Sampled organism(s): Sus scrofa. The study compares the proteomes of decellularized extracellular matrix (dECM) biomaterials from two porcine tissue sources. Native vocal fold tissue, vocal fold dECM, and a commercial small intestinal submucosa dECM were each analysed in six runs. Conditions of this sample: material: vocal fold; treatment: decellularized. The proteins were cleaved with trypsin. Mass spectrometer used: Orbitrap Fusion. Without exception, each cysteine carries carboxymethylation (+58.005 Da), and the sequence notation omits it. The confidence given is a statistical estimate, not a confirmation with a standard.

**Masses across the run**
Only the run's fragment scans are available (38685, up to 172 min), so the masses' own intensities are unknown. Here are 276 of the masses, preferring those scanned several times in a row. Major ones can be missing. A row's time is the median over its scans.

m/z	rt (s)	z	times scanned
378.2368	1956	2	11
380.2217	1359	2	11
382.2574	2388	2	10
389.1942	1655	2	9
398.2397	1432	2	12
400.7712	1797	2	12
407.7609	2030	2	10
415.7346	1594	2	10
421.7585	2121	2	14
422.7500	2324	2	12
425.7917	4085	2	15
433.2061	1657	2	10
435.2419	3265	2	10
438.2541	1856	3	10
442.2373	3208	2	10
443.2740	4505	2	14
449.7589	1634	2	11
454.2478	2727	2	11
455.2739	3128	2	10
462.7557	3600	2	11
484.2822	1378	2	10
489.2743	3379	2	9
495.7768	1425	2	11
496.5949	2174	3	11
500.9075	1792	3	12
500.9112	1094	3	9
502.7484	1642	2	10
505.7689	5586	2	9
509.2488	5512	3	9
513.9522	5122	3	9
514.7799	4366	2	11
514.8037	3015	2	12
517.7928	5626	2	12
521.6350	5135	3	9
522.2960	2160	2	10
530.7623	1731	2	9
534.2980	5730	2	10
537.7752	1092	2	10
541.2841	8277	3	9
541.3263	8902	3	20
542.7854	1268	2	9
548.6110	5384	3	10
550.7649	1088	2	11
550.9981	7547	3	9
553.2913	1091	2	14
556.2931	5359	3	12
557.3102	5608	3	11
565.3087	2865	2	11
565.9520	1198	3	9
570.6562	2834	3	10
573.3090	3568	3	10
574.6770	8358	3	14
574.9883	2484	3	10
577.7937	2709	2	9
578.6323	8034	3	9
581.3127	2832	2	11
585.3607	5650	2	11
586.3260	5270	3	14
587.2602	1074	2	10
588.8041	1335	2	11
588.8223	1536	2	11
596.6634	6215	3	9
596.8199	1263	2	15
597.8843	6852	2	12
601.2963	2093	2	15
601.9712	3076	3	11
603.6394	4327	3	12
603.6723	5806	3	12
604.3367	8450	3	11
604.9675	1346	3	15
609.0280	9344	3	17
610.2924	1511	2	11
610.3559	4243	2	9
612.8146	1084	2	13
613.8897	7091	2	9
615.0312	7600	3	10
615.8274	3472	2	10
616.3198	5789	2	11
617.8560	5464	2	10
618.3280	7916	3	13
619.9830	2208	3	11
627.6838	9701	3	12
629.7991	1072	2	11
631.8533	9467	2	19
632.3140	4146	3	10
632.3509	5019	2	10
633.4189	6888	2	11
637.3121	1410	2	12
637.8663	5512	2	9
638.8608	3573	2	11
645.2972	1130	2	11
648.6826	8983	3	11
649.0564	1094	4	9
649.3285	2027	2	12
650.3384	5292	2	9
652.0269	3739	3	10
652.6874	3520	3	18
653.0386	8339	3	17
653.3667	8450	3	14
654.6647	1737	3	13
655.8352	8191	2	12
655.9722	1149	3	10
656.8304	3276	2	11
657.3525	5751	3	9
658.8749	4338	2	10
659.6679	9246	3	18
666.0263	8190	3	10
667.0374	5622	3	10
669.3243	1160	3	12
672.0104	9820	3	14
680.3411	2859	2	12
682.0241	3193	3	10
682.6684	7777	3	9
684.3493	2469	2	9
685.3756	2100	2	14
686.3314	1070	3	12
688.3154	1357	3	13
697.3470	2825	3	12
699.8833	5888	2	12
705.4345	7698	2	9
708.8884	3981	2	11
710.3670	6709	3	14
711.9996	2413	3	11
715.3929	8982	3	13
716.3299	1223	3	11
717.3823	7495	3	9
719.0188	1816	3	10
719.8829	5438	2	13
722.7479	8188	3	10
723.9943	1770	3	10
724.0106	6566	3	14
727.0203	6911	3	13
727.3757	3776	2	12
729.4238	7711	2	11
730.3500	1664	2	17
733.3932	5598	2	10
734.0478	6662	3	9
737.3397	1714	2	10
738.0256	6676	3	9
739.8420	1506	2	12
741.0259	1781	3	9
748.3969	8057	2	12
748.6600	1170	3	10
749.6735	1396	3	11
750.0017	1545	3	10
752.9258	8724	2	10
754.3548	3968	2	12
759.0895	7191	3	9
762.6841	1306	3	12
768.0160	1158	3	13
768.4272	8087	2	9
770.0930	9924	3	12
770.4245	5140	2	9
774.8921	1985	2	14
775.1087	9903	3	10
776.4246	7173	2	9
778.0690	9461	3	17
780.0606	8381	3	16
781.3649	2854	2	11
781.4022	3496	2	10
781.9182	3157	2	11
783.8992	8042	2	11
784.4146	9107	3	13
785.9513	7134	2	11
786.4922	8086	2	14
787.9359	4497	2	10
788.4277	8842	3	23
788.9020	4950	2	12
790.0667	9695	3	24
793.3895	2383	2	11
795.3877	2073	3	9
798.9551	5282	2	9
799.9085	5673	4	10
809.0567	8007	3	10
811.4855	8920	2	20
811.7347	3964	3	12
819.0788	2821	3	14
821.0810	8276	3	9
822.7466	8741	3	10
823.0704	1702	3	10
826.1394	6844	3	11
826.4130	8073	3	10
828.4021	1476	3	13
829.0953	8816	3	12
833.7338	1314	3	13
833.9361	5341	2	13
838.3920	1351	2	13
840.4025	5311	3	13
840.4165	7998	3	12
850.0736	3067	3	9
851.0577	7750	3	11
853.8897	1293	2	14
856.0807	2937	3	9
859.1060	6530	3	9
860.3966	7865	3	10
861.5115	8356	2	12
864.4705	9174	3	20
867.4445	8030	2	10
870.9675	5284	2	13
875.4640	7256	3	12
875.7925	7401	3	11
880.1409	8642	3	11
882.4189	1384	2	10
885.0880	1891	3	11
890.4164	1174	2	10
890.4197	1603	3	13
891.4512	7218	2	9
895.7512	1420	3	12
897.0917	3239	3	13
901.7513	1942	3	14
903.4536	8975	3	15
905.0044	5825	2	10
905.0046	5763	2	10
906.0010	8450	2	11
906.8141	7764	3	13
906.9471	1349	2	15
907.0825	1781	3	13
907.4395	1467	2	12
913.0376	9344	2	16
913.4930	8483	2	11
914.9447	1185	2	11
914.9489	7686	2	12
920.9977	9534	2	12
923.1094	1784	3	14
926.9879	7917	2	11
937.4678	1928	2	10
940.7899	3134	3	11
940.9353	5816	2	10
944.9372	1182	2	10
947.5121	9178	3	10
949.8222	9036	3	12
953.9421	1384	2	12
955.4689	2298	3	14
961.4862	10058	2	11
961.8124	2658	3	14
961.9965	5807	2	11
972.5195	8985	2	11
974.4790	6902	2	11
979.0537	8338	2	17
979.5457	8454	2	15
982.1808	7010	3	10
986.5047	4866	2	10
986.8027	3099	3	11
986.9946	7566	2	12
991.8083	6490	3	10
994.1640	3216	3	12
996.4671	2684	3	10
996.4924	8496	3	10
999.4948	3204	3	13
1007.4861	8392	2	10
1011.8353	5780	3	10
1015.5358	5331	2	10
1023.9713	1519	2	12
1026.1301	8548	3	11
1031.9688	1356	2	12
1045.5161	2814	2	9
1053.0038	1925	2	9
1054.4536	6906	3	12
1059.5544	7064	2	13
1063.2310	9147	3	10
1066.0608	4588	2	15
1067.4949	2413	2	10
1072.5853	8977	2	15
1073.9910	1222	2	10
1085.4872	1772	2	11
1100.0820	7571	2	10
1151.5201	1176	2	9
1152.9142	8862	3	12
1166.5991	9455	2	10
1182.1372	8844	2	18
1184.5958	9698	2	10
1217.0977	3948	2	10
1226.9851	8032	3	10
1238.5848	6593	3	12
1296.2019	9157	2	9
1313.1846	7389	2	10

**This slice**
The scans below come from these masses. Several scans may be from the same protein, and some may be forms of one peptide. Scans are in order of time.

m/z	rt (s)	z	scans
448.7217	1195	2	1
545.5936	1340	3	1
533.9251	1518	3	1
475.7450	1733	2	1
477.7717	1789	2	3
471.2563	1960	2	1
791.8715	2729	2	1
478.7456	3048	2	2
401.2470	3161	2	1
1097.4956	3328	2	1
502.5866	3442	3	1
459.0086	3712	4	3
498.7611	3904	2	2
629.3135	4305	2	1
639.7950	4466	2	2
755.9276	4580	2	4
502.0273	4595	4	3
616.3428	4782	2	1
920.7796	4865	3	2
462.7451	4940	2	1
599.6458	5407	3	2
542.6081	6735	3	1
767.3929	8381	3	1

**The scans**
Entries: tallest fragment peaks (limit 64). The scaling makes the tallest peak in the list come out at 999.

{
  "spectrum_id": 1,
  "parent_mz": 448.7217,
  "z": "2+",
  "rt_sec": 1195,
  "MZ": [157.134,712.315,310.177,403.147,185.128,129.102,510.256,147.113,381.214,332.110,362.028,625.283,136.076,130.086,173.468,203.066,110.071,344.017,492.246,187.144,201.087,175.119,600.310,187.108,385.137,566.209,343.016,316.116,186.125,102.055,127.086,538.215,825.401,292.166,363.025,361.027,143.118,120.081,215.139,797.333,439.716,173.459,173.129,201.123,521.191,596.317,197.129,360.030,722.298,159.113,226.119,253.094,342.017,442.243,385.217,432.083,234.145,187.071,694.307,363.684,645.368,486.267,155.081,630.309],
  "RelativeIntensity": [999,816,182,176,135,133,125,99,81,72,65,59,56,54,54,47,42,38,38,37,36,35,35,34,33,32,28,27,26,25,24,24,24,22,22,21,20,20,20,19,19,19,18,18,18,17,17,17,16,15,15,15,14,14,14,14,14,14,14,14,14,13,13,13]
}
Potential peptides:
- AISDEAYK | high, 95%
Labelled peaks:
| m/z | ion |
|---|---|
| 157.134 | a2 |
| 712.315 | y6 |
| 310.177 | y2 |
| 403.147 | int SDEA |
| 185.128 | b2 |
| 129.102 | y1-H2O |
| 510.256 | y4 |
| 147.113 | y1 |
| 381.214 | y3 |
| 332.110 | int SDE |
| 625.283 | y5 |
| 136.076 | imm. Y |
| 130.086 | y1-NH3 |
| 203.066 | int SD |
| 492.246 | y4-H2O |
| 201.087 | int EA |
| 316.116 | int DEA |
| 102.055 | imm. E |
| 825.401 | y7 |
| 292.166 | y2-H2O |
| 439.716 | parent-H2O++ |
| 173.129 | int IS-CO |
| 201.123 | int IS |
| 694.307 | y6-H2O |

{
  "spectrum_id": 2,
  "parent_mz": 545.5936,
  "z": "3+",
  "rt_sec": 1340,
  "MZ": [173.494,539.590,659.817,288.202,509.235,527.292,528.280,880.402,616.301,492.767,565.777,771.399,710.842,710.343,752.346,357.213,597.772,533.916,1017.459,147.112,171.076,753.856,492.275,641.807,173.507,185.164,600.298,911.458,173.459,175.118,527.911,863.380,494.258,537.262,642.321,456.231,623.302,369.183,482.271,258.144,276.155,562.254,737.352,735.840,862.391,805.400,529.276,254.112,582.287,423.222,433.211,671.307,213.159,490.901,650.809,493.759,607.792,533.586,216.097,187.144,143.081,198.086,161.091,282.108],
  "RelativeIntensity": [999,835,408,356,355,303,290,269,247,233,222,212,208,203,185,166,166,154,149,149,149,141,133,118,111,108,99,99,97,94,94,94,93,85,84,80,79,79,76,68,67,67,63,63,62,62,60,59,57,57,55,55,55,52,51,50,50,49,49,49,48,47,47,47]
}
Potential peptides:
- QSTSTLHQEEAFEK | very high, 99%
Labelled peaks:
| m/z | ion |
|---|---|
| 539.590 | parent-H2O+++ |
| 659.817 | y11++ |
| 509.235 | y8++ |
| 880.402 | y7 |
| 616.301 | y10++ |
| 565.777 | y9++ |
| 710.842 | y12++ isotope |
| 710.343 | y12++ |
| 752.346 | y6 |
| 597.772 | b11-H2O++ |
| 1017.459 | y8 |
| 147.112 | y1 |
| 753.856 | y13++ |
| 600.298 | b6-H2O |
| 863.380 | y7-NH3 |
| 494.258 | y4 |
| 623.302 | y5 |
| 369.183 | b7-H2O++ |
| 258.144 | y2-H2O |
| 276.155 | y2 |
| 562.254 | b10-H2O++ |
| 737.352 | b7-H2O |
| 862.391 | y7-H2O |
| 423.222 | y3 |
| 433.211 | b8-H2O++ |
| 671.307 | b12-H2O++ |
| 650.809 | y11-H2O++ |
| 607.792 | y10-NH3++ |
| 216.097 | b2 |
| 198.086 | b2-H2O |

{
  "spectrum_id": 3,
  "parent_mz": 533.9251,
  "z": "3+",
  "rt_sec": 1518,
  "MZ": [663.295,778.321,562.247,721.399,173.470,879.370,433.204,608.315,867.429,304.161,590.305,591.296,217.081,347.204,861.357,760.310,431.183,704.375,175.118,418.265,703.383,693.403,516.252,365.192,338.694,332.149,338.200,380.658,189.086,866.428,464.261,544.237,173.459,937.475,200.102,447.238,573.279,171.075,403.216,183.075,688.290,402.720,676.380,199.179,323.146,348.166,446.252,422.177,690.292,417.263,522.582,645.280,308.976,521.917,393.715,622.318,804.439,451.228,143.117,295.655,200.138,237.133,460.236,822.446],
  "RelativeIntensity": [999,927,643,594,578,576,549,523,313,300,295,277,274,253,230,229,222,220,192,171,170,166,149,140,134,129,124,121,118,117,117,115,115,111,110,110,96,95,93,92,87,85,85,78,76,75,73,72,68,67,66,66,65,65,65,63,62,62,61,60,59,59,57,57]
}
Potential peptides:
- QVHVSGITDTEEER | very high, 99%
Labelled peaks:
| m/z | ion |
|---|---|
| 663.295 | y5 |
| 778.321 | y6 |
| 562.247 | y4 |
| 721.399 | b7 |
| 879.370 | y7 |
| 433.204 | y3 |
| 608.315 | b6 |
| 304.161 | y2 |
| 590.305 | b6-H2O |
| 217.081 | int TD |
| 861.357 | y7-H2O |
| 760.310 | y6-H2O |
| 431.183 | y7-H2O++ |
| 704.375 | b7-NH3 |
| 175.118 | y1 |
| 703.383 | b7-H2O |
| 693.403 | a7 |
| 365.192 | b3 |
| 332.149 | y5++ |
| 380.658 | y6-H2O++ |
| 189.086 | int TD-CO |
| 464.261 | b4 |
| 544.237 | y4-H2O |
| 937.475 | b9 |
| 447.238 | b4-NH3 |
| 403.216 | b8-NH3++ |
| 402.720 | b8-H2O++ |
| 323.146 | y5-H2O++ |
| 348.166 | b3-NH3 |
| 446.252 | b4-H2O |
| 645.280 | y5-H2O |
| 804.439 | b8-H2O |
| 295.655 | b6-H2O++ |
| 200.138 | a2 |
| 237.133 | int VH |
| 460.236 | b9-H2O++ |
| 822.446 | b8 |

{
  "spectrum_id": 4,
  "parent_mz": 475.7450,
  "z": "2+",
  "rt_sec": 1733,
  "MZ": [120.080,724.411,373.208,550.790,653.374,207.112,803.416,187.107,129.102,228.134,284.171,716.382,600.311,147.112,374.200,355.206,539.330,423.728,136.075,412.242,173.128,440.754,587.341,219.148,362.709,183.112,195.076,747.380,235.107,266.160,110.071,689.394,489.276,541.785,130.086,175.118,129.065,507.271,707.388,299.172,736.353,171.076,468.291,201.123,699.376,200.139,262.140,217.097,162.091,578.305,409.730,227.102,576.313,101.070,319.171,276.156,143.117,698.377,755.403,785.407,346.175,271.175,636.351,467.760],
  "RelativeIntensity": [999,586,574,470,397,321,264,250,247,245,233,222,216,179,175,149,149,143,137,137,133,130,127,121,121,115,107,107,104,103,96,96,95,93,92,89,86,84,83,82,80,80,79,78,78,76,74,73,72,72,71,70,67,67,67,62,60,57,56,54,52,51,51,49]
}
Potential peptides:
- FSELTPEK | very high, 99%
Labelled peaks:
| m/z | ion |
|---|---|
| 120.080 | imm. F |
| 373.208 | y3 |
| 207.112 | a2 |
| 803.416 | y7 |
| 129.102 | y1-H2O |
| 716.382 | y6 |
| 147.112 | y1 |
| 587.341 | y5 |
| 235.107 | b2 |
| 130.086 | y1-NH3 |
| 217.097 | b2-H2O |
| 276.156 | y2 |
| 698.377 | y6-H2O |
| 785.407 | y7-H2O |

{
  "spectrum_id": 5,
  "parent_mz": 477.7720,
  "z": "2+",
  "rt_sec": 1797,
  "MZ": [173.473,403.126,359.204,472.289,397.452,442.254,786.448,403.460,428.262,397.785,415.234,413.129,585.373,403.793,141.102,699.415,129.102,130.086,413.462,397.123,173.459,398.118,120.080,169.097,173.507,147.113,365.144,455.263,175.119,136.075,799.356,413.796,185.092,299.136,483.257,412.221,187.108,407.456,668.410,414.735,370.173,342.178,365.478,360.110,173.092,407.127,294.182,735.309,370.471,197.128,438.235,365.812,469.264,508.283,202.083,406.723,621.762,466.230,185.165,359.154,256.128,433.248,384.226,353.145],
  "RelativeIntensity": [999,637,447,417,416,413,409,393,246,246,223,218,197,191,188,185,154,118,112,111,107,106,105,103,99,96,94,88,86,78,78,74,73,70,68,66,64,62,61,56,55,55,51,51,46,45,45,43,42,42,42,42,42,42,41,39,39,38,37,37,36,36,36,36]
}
Potential peptides:
- APSNIIPSR | very high, 99%
Labelled peaks:
| m/z | ion |
|---|---|
| 359.204 | y3 |
| 472.289 | y4 |
| 442.254 | y8++ |
| 786.448 | y7 |
| 585.373 | y5 |
| 141.102 | a2 |
| 699.415 | y6 |
| 169.097 | b2 |
| 455.263 | y4-NH3 |
| 175.119 | y1 |
| 299.136 | int PSN |
| 483.257 | b5 |
| 412.221 | int PSNI |
| 370.173 | b4 |
| 342.178 | y3-NH3 |
| 469.264 | parent-NH3++ |
| 466.230 | b5-NH3 |
| 256.128 | b3 |
| 433.248 | y8-H2O++ |
| 353.145 | b4-NH3 |

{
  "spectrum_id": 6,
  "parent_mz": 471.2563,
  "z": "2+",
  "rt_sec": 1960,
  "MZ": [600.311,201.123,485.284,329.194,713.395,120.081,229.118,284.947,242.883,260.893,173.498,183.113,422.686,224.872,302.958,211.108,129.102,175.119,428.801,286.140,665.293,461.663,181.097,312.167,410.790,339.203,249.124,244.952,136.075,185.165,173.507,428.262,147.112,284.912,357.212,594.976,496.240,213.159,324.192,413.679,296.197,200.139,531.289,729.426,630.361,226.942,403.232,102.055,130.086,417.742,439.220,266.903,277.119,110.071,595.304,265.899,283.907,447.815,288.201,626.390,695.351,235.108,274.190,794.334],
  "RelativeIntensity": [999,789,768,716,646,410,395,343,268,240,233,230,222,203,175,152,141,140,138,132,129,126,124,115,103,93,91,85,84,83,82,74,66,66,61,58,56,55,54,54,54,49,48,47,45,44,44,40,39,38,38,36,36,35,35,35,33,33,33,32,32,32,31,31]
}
Potential peptides:
- EVIDGVPGR | very high, 99%
Labelled peaks:
| m/z | ion |
|---|---|
| 600.311 | y6 |
| 201.123 | a2 |
| 485.284 | y5 |
| 329.194 | y3 |
| 713.395 | y7 |
| 229.118 | b2 |
| 211.108 | b2-H2O |
| 175.119 | y1 |
| 286.140 | int IDG |
| 312.167 | y3-NH3 |
| 185.165 | int VI-CO |
| 428.262 | y4 |
| 496.240 | b5-H2O |
| 213.159 | int VI |
| 324.192 | b3-H2O |
| 102.055 | a1 |
| 439.220 | b4-H2O |
| 595.304 | b6-H2O |

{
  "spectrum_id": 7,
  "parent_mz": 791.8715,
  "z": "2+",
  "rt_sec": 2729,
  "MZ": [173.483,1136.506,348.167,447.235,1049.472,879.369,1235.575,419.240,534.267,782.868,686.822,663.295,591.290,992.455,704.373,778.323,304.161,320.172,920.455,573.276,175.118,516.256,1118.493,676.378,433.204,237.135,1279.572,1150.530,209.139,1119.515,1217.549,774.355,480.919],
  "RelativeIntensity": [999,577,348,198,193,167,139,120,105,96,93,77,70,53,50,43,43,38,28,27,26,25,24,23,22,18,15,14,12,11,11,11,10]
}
Compared with scan 3, the neutral mass is about 17.03 Da lighter. Shared peaks include scan 3's y1, y2, y3, y5, y6 and y7. Shifted by that mass: that scan's b3 to 348.167, b4 to 447.235, b6 to 591.290, b7 to 704.373, b9 to 920.455.
Potential peptides:
- [Gln->pyro-Glu]-QVHVSGITDTEEER | very high, 99%
Labelled peaks:
| m/z | ion |
|---|---|
| 1136.506 | y10 |
| 348.167 | b3 |
| 447.235 | b4 |
| 1049.472 | y9 |
| 879.369 | y7 |
| 1235.575 | y11 |
| 419.240 | a4 |
| 534.267 | b5 |
| 782.868 | parent-H2O++ |
| 686.822 | y12++ |
| 663.295 | y5 |
| 591.290 | b6 |
| 992.455 | y8 |
| 704.373 | b7 |
| 778.323 | y6 |
| 304.161 | y2 |
| 320.172 | a3 |
| 920.455 | b9 |
| 573.276 | b6-H2O |
| 175.118 | y1 |
| 516.256 | b5-H2O |
| 1118.493 | y10-H2O |
| 676.378 | a7 |
| 433.204 | y3 |
| 237.135 | int VH |
| 1279.572 | b12 |
| 1150.530 | b11 |
| 209.139 | int VH-CO |

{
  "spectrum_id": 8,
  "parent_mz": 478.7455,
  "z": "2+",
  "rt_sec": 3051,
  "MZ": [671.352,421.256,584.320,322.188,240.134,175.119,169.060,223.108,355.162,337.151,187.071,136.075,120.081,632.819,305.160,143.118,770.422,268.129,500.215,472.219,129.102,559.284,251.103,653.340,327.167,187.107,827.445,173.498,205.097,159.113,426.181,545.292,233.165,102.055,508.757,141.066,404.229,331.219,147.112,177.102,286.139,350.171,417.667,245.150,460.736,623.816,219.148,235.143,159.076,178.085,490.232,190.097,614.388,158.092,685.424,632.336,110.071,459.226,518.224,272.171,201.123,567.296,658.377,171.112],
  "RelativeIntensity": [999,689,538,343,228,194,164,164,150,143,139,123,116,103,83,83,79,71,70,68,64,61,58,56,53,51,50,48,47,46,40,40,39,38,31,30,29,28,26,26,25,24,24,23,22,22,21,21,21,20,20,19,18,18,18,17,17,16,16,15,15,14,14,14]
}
Potential peptides:
- EGVSYVFR | very high, 99%
Labelled peaks:
| m/z | ion |
|---|---|
| 671.352 | y5 |
| 421.256 | y3 |
| 584.320 | y4 |
| 322.188 | y2 |
| 175.119 | y1 |
| 169.060 | b2-H2O |
| 223.108 | int SY-CO |
| 355.162 | b4-H2O |
| 187.071 | b2 |
| 136.075 | imm. Y |
| 120.081 | imm. F |
| 305.160 | y2-NH3 |
| 770.422 | y6 |
| 268.129 | b3-H2O |
| 251.103 | int SY |
| 653.340 | y5-H2O |
| 187.107 | int VS |
| 827.445 | y7 |
| 159.113 | int VS-CO |
| 102.055 | a1 |
| 404.229 | y3-NH3 |
| 286.139 | b3 |
| 350.171 | int VSY |
| 159.076 | a2 |
| 158.092 | y1-NH3 |
| 518.224 | b5-H2O |
| 567.296 | y4-NH3 |

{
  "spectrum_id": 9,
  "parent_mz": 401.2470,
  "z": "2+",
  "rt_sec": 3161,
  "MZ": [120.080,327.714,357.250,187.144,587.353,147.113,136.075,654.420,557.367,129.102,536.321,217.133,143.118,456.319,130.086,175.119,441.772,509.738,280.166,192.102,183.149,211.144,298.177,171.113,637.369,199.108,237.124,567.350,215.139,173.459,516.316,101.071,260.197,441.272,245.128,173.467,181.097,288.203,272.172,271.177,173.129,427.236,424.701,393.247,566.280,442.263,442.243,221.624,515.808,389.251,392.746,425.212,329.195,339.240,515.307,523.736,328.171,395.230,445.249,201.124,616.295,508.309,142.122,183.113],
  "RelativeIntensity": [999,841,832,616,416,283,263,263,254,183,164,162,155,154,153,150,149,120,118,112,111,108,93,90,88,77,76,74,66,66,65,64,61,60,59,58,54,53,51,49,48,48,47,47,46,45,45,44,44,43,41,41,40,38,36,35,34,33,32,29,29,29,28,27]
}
Potential peptides:
- FPTVPIK | very high, 99%
Labelled peaks:
| m/z | ion |
|---|---|
| 120.080 | imm. F |
| 327.714 | y6++ |
| 357.250 | y3 |
| 147.113 | y1 |
| 654.420 | y6 |
| 557.367 | y5 |
| 129.102 | y1-H2O |
| 217.133 | a2 |
| 456.319 | y4 |
| 130.086 | y1-NH3 |
| 280.166 | int PTV-H2O |
| 183.149 | int PI-CO |
| 211.144 | int PI |
| 298.177 | int PTV |
| 171.113 | int PT-CO |
| 637.369 | b6-H2O |
| 199.108 | int PT |
| 260.197 | y2 |
| 245.128 | b2 |
| 181.097 | int PT-H2O |
| 173.129 | int TV-CO |
| 427.236 | b4-H2O |
| 339.240 | y3-H2O |
| 395.230 | int PTVP |
| 445.249 | b4 |
| 201.124 | int TV |
| 183.113 | int TV-H2O |

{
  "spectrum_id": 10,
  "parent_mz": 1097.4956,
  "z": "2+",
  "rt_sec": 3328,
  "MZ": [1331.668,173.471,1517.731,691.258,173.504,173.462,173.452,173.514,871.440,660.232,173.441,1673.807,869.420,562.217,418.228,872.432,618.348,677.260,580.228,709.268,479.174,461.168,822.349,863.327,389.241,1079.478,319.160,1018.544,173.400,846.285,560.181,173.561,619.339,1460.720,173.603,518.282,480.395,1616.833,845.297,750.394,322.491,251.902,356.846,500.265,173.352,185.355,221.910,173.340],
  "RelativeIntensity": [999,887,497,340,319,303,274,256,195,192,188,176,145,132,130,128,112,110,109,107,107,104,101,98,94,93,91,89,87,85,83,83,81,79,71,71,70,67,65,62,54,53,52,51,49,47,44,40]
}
Potential peptides:
- CSNSAGVGEPSEATEVTVVGDK | high, 90%
Labelled peaks:
| m/z | ion |
|---|---|
| 1331.668 | y13 |
| 1517.731 | y15 |
| 660.232 | b7-NH3 |
| 1673.807 | y17 |
| 418.228 | y4 |
| 618.348 | y6 |
| 677.260 | b7 |
| 863.327 | b9 |
| 319.160 | y3 |
| 1018.544 | y10 |
| 846.285 | b9-NH3 |
| 560.181 | b6-H2O |
| 1460.720 | y14 |
| 1616.833 | y16 |
| 845.297 | b9-H2O |
| 500.265 | y5-NH3 |

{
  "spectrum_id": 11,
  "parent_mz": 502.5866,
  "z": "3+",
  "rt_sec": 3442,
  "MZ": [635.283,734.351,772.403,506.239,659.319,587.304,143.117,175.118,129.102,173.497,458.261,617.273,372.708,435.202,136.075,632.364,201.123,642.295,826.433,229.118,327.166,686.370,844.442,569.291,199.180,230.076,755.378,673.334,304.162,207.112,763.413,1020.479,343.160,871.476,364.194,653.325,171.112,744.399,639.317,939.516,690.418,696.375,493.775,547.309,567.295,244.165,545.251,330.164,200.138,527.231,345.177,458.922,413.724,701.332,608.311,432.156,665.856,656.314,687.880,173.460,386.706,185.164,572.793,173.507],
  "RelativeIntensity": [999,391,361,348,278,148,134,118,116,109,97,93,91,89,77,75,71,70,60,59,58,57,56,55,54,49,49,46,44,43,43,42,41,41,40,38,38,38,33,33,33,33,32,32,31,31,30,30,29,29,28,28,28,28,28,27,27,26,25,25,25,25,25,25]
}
Potential peptides:
- VKEGMNIVEAMER | very high, 98%
Labelled peaks:
| m/z | ion |
|---|---|
| 635.283 | y5 |
| 734.351 | y6 |
| 772.403 | b7 |
| 506.239 | y4 |
| 659.319 | b6 |
| 175.118 | y1 |
| 617.273 | y5-H2O |
| 435.202 | y3 |
| 201.123 | int VE-CO |
| 642.295 | b6-NH3 |
| 229.118 | int VE |
| 755.378 | b7-NH3 |
| 304.162 | y2 |
| 871.476 | b8 |
| 330.164 | b6++ |
| 432.156 | int EGMN |
| 386.706 | b7++ |

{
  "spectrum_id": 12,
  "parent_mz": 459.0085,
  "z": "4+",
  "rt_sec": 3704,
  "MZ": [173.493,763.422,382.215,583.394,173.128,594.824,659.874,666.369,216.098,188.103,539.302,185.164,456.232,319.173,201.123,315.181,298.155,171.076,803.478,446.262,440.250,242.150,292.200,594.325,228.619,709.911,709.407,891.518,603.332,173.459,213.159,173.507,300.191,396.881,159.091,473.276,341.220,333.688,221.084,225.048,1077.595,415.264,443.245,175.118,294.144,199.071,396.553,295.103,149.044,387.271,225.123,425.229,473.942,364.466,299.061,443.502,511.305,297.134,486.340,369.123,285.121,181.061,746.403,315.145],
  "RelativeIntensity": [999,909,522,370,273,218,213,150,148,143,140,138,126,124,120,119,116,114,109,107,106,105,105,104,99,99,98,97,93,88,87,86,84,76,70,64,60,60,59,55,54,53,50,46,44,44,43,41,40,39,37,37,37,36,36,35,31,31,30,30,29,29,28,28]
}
Potential peptides:
- NTSLVLQWKPPIHSGR | very high, 99%
Labelled peaks:
| m/z | ion |
|---|---|
| 763.422 | y7 |
| 382.215 | y7++ |
| 173.128 | int SL-CO |
| 594.824 | y10-NH3++ |
| 659.874 | y11++ |
| 666.369 | y6 |
| 216.098 | b2 |
| 188.103 | a2 |
| 539.302 | y9++ |
| 185.164 | int LV-CO |
| 456.232 | y4 |
| 319.173 | y3 |
| 201.123 | int SL |
| 315.181 | int WK |
| 446.262 | y8++ |
| 440.250 | y11+++ |
| 242.150 | int LQ |
| 594.325 | y10-H2O++ |
| 228.619 | y4++ |
| 709.911 | y12++ isotope |
| 709.407 | y12++ |
| 891.518 | y8 |
| 603.332 | y10++ |
| 213.159 | int LV |
| 300.191 | int SLV |
| 159.091 | imm. W |
| 473.276 | y12+++ |
| 341.220 | int VLQ |
| 333.688 | y6++ |
| 1077.595 | y9 |
| 175.118 | y1 |
| 199.071 | b2-NH3 |
| 285.121 | b3-H2O |
| 315.145 | int QW |

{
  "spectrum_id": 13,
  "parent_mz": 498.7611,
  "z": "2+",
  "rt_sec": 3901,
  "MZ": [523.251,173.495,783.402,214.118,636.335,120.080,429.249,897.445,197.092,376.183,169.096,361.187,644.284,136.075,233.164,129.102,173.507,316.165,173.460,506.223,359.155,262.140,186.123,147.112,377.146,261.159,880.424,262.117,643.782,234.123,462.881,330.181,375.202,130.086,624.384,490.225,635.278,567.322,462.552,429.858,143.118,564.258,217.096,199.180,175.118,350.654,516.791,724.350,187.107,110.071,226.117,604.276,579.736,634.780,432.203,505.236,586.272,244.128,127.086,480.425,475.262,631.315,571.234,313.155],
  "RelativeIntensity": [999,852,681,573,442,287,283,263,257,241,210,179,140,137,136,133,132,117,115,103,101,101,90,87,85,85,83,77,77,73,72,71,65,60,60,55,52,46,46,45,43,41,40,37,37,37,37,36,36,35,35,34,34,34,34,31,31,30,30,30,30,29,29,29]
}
Potential peptides:
- VNFIFNDK | very high, 99%
Labelled peaks:
| m/z | ion |
|---|---|
| 523.251 | y4 |
| 783.402 | y6 |
| 214.118 | b2 |
| 636.335 | y5 |
| 120.080 | imm. F |
| 897.445 | y7 |
| 197.092 | b2-NH3 |
| 376.183 | y3 |
| 361.187 | b3 |
| 233.164 | int FI-CO |
| 129.102 | y1-H2O |
| 506.223 | y4-NH3 |
| 359.155 | y3-NH3 |
| 262.140 | y2 |
| 186.123 | a2 |
| 147.112 | y1 |
| 377.146 | int FND |
| 261.159 | int FI |
| 880.424 | y7-NH3 |
| 262.117 | int NF |
| 234.123 | int NF-CO |
| 375.202 | int NFI |
| 130.086 | y1-NH3 |
| 490.225 | int IFND |
| 505.236 | y4-H2O |
| 244.128 | y2-H2O |

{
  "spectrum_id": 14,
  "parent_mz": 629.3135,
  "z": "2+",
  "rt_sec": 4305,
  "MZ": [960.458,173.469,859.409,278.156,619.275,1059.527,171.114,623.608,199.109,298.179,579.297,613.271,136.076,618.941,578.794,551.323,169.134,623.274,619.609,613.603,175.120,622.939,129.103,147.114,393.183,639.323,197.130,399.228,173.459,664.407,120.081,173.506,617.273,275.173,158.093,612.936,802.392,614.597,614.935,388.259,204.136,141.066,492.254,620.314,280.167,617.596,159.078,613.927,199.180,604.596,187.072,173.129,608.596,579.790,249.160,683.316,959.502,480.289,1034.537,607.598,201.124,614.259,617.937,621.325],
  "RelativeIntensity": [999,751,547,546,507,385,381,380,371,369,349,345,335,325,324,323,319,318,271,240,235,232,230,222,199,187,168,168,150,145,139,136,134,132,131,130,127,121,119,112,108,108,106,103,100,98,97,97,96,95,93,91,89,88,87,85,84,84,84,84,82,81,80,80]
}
Potential peptides:
- TPVTGYFVDMK | very high, 99%
Labelled peaks:
| m/z | ion |
|---|---|
| 960.458 | y8 |
| 859.409 | y7 |
| 278.156 | y2 |
| 1059.527 | y9 |
| 171.114 | a2 |
| 199.109 | b2 |
| 298.179 | b3 |
| 579.297 | y10++ isotope |
| 136.076 | imm. Y |
| 578.794 | y10++ |
| 169.134 | int PV-CO |
| 129.103 | y1-H2O |
| 147.114 | y1 |
| 393.183 | y3 |
| 639.323 | y5 |
| 197.130 | int PV |
| 399.228 | b4 |
| 120.081 | imm. F |
| 802.392 | y6 |
| 141.066 | int TG-H2O |
| 492.254 | y4 |
| 620.314 | parent-H2O++ |
| 280.167 | b3-H2O |
| 159.078 | int TG |
| 173.129 | int VT-CO |
| 201.124 | int VT |

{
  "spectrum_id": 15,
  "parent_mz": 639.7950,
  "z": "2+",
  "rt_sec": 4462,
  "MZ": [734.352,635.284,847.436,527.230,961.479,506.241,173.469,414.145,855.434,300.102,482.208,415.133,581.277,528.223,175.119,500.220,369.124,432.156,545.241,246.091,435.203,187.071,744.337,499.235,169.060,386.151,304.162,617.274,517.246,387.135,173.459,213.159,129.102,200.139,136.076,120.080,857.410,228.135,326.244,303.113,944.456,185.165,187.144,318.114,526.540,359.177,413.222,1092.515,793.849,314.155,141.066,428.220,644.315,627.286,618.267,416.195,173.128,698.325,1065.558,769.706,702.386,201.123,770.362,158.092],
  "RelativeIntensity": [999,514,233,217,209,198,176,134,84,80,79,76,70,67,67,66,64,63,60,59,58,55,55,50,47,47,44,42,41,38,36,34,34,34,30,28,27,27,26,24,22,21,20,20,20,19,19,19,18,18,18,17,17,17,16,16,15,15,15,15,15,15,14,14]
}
Relative to scan 11, the neutral mass is about 227.16 Da lighter. The peaks in common include scan 11's y1, y2, y3, y4, y5 and y6. Moved by the same mass: that scan's b6 to 432.156 (b4 here), b7 to 545.241 (b5 here), b8 to 644.315 (b6 here).
Potential peptides:
- EGMNIVEAMER | very high, 99%
Labelled peaks:
| m/z | ion |
|---|---|
| 734.352 | y6 |
| 635.284 | y5 |
| 847.436 | y7 |
| 527.230 | b5-H2O |
| 961.479 | y8 |
| 506.241 | y4 |
| 414.145 | b4-H2O |
| 300.102 | b3-H2O |
| 415.133 | b4-NH3 |
| 175.119 | y1 |
| 432.156 | b4 |
| 545.241 | b5 |
| 246.091 | int MN |
| 435.203 | y3 |
| 187.071 | b2 |
| 169.060 | b2-H2O |
| 304.162 | y2 |
| 617.274 | y5-H2O |
| 517.246 | a5 |
| 213.159 | int IV |
| 200.139 | int NI-CO |
| 228.135 | int NI |
| 303.113 | int GMN |
| 944.456 | y8-NH3 |
| 185.165 | int IV-CO |
| 318.114 | b3 |
| 359.177 | int MNI |
| 1092.515 | y9 |
| 644.315 | b6 |
| 627.286 | b6-NH3 |
| 416.195 | int GMNI |
| 158.092 | y1-NH3 |

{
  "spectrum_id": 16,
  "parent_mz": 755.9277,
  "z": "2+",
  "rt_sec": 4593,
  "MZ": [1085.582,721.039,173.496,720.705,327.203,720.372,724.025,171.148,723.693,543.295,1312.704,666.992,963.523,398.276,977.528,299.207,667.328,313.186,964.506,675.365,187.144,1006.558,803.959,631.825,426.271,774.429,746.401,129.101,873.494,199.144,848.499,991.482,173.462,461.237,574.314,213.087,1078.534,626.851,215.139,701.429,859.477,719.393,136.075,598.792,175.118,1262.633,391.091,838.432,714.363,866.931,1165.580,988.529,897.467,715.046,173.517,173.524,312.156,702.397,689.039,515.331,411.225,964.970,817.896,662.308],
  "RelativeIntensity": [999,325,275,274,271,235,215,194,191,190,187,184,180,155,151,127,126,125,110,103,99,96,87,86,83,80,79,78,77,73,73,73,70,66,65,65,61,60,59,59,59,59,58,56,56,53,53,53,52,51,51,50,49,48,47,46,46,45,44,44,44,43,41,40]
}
Potential peptides:
- VVGGLPDVVTIQEGK | very high, 99%
Labelled peaks:
| m/z | ion |
|---|---|
| 1085.582 | y10 |
| 327.203 | int VGGL |
| 171.148 | a2 |
| 543.295 | y10++ |
| 1312.704 | y13 |
| 398.276 | a5 |
| 313.186 | b4 |
| 675.365 | y6 |
| 426.271 | b5 |
| 774.429 | y7 |
| 129.101 | y1-H2O |
| 873.494 | y8 |
| 199.144 | b2 |
| 461.237 | y4 |
| 574.314 | y5 |
| 988.529 | y9 |
| 312.156 | int PDV |
| 411.225 | int PDVV |

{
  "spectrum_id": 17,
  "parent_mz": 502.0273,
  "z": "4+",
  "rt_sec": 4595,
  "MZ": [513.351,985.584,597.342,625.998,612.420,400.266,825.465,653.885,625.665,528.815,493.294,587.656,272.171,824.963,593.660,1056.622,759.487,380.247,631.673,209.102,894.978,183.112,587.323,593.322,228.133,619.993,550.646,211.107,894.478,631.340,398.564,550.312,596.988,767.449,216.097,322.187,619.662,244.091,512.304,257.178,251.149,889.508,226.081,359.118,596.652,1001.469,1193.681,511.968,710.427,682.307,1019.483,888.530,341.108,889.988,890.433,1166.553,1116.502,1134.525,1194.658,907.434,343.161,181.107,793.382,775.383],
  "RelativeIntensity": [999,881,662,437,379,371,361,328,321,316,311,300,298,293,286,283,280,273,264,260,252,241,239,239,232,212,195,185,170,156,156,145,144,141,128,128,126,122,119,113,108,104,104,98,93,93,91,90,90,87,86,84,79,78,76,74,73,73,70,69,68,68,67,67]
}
Potential peptides:
- LNEDNLLHAPEFVIKPR | very high, 99%
Labelled peaks:
| m/z | ion |
|---|---|
| 513.351 | y4 |
| 985.584 | y8 |
| 597.342 | y10++ |
| 612.420 | y5 |
| 400.266 | y3 |
| 825.465 | y14++ isotope |
| 653.885 | y11++ |
| 528.815 | y9++ |
| 493.294 | y8++ |
| 272.171 | y2 |
| 824.963 | y14++ |
| 593.660 | y15+++ isotope |
| 1056.622 | y9 |
| 759.487 | y6 |
| 380.247 | y6++ |
| 631.673 | y16+++ isotope |
| 209.102 | int HA |
| 593.322 | y15+++ |
| 228.133 | b2 |
| 550.646 | y14+++ isotope |
| 211.107 | b2-NH3 |
| 631.340 | y16+++ |
| 398.564 | y10+++ |
| 550.312 | y14+++ |
| 767.449 | y13++ |
| 216.097 | int NE-CO |
| 322.187 | int LHA |
| 244.091 | int NE |
| 512.304 | y13+++ isotope |
| 257.178 | y4++ |
| 251.149 | int LH |
| 226.081 | int NE-H2O |
| 359.118 | int NED |
| 1193.681 | y10 |
| 511.968 | y13+++ |
| 710.427 | y12++ |
| 682.307 | b6-NH3 |
| 888.530 | y7 |
| 341.108 | int NED-H2O |
| 343.161 | int DNL |
| 181.107 | int HA-CO |

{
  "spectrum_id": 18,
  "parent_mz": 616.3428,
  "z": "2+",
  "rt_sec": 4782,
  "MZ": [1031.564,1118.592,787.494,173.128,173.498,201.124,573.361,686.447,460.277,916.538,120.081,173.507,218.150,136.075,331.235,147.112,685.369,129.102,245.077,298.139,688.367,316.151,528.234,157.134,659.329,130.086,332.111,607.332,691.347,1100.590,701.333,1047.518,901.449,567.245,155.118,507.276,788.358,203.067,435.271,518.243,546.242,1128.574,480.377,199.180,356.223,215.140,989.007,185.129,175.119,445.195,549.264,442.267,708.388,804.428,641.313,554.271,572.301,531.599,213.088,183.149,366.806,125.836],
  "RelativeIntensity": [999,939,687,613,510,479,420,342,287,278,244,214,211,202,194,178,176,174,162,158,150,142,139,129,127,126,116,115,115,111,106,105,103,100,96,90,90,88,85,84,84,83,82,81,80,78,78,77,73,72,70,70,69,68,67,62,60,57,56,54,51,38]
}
Potential peptides:
- LSDETLLEIAK | very high, 99%
Labelled peaks:
| m/z | ion |
|---|---|
| 1031.564 | y9 |
| 1118.592 | y10 |
| 787.494 | y7 |
| 173.128 | a2 |
| 201.124 | b2 |
| 573.361 | y5 |
| 686.447 | y6 |
| 460.277 | y4 |
| 916.538 | y8 |
| 218.150 | y2 |
| 331.235 | y3 |
| 147.112 | y1 |
| 129.102 | y1-H2O |
| 245.077 | int DE |
| 298.139 | b3-H2O |
| 316.151 | b3 |
| 528.234 | b5-H2O |
| 157.134 | int IA-CO |
| 659.329 | b6 |
| 130.086 | y1-NH3 |
| 332.111 | int SDE |
| 1100.590 | y10-H2O |
| 901.449 | b8 |
| 507.276 | y9-H2O++ |
| 203.067 | int SD |
| 518.243 | a5 |
| 546.242 | b5 |
| 215.140 | int TL |
| 185.129 | int IA |
| 445.195 | b4 |
| 442.267 | y4-H2O |
| 641.313 | b6-H2O |

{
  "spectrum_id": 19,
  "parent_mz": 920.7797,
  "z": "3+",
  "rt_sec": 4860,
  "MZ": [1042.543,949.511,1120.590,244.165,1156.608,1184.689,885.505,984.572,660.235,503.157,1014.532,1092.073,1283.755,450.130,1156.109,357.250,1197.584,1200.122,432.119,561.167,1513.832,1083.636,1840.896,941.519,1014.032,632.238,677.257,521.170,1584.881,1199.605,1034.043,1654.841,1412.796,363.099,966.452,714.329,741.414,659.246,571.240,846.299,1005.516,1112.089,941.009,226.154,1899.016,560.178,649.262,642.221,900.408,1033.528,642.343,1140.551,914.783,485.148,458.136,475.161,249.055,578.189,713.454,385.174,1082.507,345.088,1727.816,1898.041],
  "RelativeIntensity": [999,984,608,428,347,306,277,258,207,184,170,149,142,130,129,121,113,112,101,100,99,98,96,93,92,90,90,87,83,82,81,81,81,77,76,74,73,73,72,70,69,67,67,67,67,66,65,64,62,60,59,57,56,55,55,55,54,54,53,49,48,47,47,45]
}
Against scan 10, the neutral mass is about 566.34 Da heavier. The peaks in common include scan 10's b7. Shifted by that mass: that scan's y3 to 885.505 (y8 here), y4 to 984.572 (y9 here), y6 to 1184.689 (y11 here), y10 to 1584.881 (y15 here), y13 to 1898.041 (y18 here).
Potential peptides:
- CSNSAGVGEPSEATEVTVVGDKLDIPK | very high, 99%
Labelled peaks:
| m/z | ion |
|---|---|
| 1042.543 | y20++ |
| 949.511 | y18++ |
| 1120.590 | y22++ |
| 244.165 | y2 |
| 1156.608 | y23++ isotope |
| 1184.689 | y11 |
| 885.505 | y8 |
| 984.572 | y9 |
| 660.235 | b7-NH3 |
| 503.157 | b5-H2O |
| 1014.532 | y19++ isotope |
| 1092.073 | y21++ |
| 1283.755 | y12 |
| 450.130 | b4 |
| 1156.109 | y23++ |
| 357.250 | y3 |
| 432.119 | b4-H2O |
| 561.167 | b6-NH3 |
| 1513.832 | y14 |
| 1083.636 | y10 |
| 941.519 | y18-NH3++ isotope |
| 1014.032 | y19++ |
| 677.257 | b7 |
| 521.170 | b5 |
| 1584.881 | y15 |
| 1199.605 | y24++ |
| 1034.043 | y20-NH3++ |
| 1412.796 | y13 |
| 363.099 | b3 |
| 659.246 | b7-H2O |
| 846.299 | b9-NH3 |
| 1005.516 | y19-NH3++ |
| 1112.089 | y22-NH3++ |
| 941.009 | y18-NH3++ |
| 226.154 | y2-H2O |
| 560.178 | b6-H2O |
| 649.262 | a7 |
| 1033.528 | y20-H2O++ |
| 914.783 | parent-H2O+++ |
| 249.055 | b2 |
| 578.189 | b6 |
| 713.454 | y6 |
| 385.174 | int PSEA |
| 345.088 | b3-H2O |
| 1898.041 | y18 |

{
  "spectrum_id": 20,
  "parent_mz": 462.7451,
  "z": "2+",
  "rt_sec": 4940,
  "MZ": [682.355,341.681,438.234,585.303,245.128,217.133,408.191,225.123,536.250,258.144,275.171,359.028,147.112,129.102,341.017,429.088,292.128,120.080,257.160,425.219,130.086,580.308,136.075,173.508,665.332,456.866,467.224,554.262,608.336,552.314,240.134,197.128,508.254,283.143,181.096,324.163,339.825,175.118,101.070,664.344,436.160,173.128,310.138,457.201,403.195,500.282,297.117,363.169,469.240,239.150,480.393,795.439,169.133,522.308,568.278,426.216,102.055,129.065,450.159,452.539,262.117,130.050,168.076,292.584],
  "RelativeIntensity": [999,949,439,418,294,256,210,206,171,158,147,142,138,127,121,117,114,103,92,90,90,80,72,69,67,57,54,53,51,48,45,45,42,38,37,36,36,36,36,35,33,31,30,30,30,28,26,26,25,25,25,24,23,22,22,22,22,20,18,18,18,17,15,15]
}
Potential peptides:
- [Acetyl]-SLPFYQK | very high, 99%
Labelled peaks:
| m/z | ion |
|---|---|
| 682.355 | y5 |
| 341.681 | y5++ |
| 438.234 | y3 |
| 585.303 | y4 |
| 245.128 | int PF |
| 217.133 | int PF-CO |
| 408.191 | int PFY |
| 225.123 | b2-H2O |
| 536.250 | int PFYQ |
| 258.144 | y2-NH3 |
| 275.171 | y2 |
| 147.112 | y1 |
| 129.102 | y1-H2O |
| 292.128 | int YQ |
| 120.080 | imm. F |
| 257.160 | y2-H2O |
| 130.086 | y1-NH3 |
| 136.075 | imm. Y |
| 665.332 | y5-NH3 |
| 101.070 | imm. Q |
| 469.240 | b4-H2O |
| 795.439 | y6 |
| 568.278 | y4-NH3 |
| 102.055 | a1 |
| 130.050 | b1 |

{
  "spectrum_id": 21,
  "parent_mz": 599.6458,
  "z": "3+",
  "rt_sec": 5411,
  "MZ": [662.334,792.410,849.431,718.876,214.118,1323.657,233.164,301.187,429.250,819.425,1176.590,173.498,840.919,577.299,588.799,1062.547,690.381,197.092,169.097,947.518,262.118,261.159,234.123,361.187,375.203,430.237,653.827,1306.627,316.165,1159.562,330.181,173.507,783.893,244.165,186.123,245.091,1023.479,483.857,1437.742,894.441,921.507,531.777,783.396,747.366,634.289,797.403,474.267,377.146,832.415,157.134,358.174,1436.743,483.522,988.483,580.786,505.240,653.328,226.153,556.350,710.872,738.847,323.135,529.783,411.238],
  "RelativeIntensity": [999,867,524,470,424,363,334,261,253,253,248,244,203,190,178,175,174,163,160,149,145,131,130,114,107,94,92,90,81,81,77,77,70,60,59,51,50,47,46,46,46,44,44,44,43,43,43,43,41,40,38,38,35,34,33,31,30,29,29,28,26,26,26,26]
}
Relative to scan 13, this peptide measures about 800.41 Da heavier. Shared peaks include scan 13's b2 and b3. Shifted by that mass: scan 13's y1 to 947.518 (y8 here), y2 to 1062.547 (y9 here), y3 to 1176.590 (y10 here), y4 to 1323.657 (y11 here), y5 to 1436.743 (y12 here).
Potential peptides:
- VNFIFNDKEIFEGPK | very high, 99%
Labelled peaks:
| m/z | ion |
|---|---|
| 662.334 | y11++ |
| 792.410 | y13++ |
| 849.431 | y14++ |
| 718.876 | y12++ |
| 214.118 | b2 |
| 1323.657 | y11 |
| 233.164 | int FI-CO |
| 301.187 | y3 |
| 819.425 | y7 |
| 1176.590 | y10 |
| 840.919 | y14-NH3++ |
| 577.299 | y5 |
| 588.799 | y10++ |
| 1062.547 | y9 |
| 690.381 | y6 |
| 197.092 | b2-NH3 |
| 947.518 | y8 |
| 262.118 | int NF |
| 261.159 | int FI |
| 234.123 | int NF-CO |
| 361.187 | b3 |
| 375.203 | int NFI |
| 1306.627 | y11-NH3 |
| 1159.562 | y10-NH3 |
| 783.893 | y13-NH3++ |
| 244.165 | y2 |
| 186.123 | a2 |
| 1437.742 | y12 isotope |
| 531.777 | y9++ |
| 474.267 | b4 |
| 377.146 | int FND |
| 358.174 | int NDK |
| 1436.743 | y12 |
| 505.240 | int FNDK |
| 653.328 | y11-H2O++ |
| 226.153 | y2-H2O |

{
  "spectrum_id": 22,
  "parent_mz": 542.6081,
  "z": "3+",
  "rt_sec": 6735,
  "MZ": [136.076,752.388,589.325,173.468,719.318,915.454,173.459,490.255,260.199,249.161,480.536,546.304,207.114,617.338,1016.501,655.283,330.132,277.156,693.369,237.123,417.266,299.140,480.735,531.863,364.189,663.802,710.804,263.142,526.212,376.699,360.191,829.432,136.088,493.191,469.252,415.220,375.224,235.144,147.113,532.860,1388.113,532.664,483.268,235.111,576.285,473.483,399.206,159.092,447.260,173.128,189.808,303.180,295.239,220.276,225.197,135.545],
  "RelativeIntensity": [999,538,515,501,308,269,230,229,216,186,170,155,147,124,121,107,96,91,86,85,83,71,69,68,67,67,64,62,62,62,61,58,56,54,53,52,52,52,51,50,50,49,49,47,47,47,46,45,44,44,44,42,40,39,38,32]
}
Potential peptides:
- LYSFVTYYVDDLK | very high, 99%
Labelled peaks:
| m/z | ion |
|---|---|
| 136.076 | imm. Y |
| 752.388 | y6 |
| 589.325 | y5 |
| 915.454 | y7 |
| 490.255 | y4 |
| 260.199 | y2 |
| 249.161 | a2 |
| 207.114 | int SF-CO |
| 1016.501 | y8 |
| 330.132 | int VDD |
| 277.156 | b2 |
| 693.369 | b6-H2O |
| 364.189 | b3 |
| 263.142 | int YV |
| 376.699 | y6++ |
| 375.224 | y3 |
| 235.144 | int YV-CO |
| 147.113 | y1 |
| 235.111 | int SF |

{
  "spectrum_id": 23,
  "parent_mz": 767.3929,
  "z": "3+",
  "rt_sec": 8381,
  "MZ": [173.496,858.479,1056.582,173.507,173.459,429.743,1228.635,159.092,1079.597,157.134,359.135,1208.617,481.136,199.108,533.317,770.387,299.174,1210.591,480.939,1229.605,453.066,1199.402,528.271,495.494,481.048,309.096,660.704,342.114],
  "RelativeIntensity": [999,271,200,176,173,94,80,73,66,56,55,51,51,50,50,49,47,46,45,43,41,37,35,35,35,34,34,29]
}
Potential peptides:
- ALNLTCIVWGDPTPEVSWLK | high, 90%
Labelled peaks:
| m/z | ion |
|---|---|
| 858.479 | y7 |
| 1056.582 | y9 |
| 429.743 | y7++ |
| 1228.635 | y11 |
| 159.092 | imm. W |
| 157.134 | a2 |
| 359.135 | int WGD |
| 533.317 | y4 |
| 770.387 | b7-NH3 |
| 299.174 | b3 |

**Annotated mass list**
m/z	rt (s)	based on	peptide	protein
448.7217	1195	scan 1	AISDEAYK	MYOM1
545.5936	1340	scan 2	QSTSTLHQEEAFEK	MYOM1
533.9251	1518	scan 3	QVHVSGITDTEEER	MYOM1
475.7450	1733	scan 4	FSELTPEK	T-complex protein 1 subunit epsilon (A0A8D1CTH2)
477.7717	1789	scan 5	APSNIIPSR	MYOM1
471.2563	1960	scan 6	EVIDGVPGR	MYOM1
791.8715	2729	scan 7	[Gln->pyro-Glu]-QVHVSGITDTEEER	MYOM1
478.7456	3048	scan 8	EGVSYVFR	MYOM1
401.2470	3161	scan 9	FPTVPIK	MYOM1
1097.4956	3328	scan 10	CSNSAGVGEPSEATEVTVVGDK	MYOM1
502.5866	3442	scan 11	VKEGMNIVEAMER	PPIA
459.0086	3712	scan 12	NTSLVLQWKPPIHSGR	MYOM1
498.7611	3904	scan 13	VNFIFNDK	MYOM1
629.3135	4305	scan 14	TPVTGYFVDMK	MYOM1
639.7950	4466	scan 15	EGMNIVEAMER	PPIA
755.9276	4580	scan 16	VVGGLPDVVTIQEGK	MYOM1
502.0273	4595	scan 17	LNEDNLLHAPEFVIKPR	MYOM1
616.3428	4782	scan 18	LSDETLLEIAK	HK2
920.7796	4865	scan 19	CSNSAGVGEPSEATEVTVVGDKLDIPK	MYOM1
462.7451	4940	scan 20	[Acetyl]-SLPFYQK	MYOM1
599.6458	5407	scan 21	VNFIFNDKEIFEGPK	MYOM1
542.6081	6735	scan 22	LYSFVTYYVDDLK	MYOM1
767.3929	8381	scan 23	ALNLTCIVWGDPTPEVSWLK	MYOM1

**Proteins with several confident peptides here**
- Scans 1, 2, 3, 5, 6, 7, 8, 9, 10, 12, 13, 14, 16, 17, 19, 20, 21, 22 and 23: 18 peptides of Myomesin-1 (MYOM1, A0A5G2RCH7). These scans cover residues 3-9, 149-162, 193-206, 236-252, 681-716, 845-853, 861-868, 923-949, 978-985, 1112-1118, 1146-1160, 1348-1360 and 1445-1479 of its 1559 residues.
- Scans 11 and 15: 2 peptides of Peptidyl-prolyl cis-trans isomerase A (PPIA, P62936). These scans cover residues 132-144 of its 164 residues.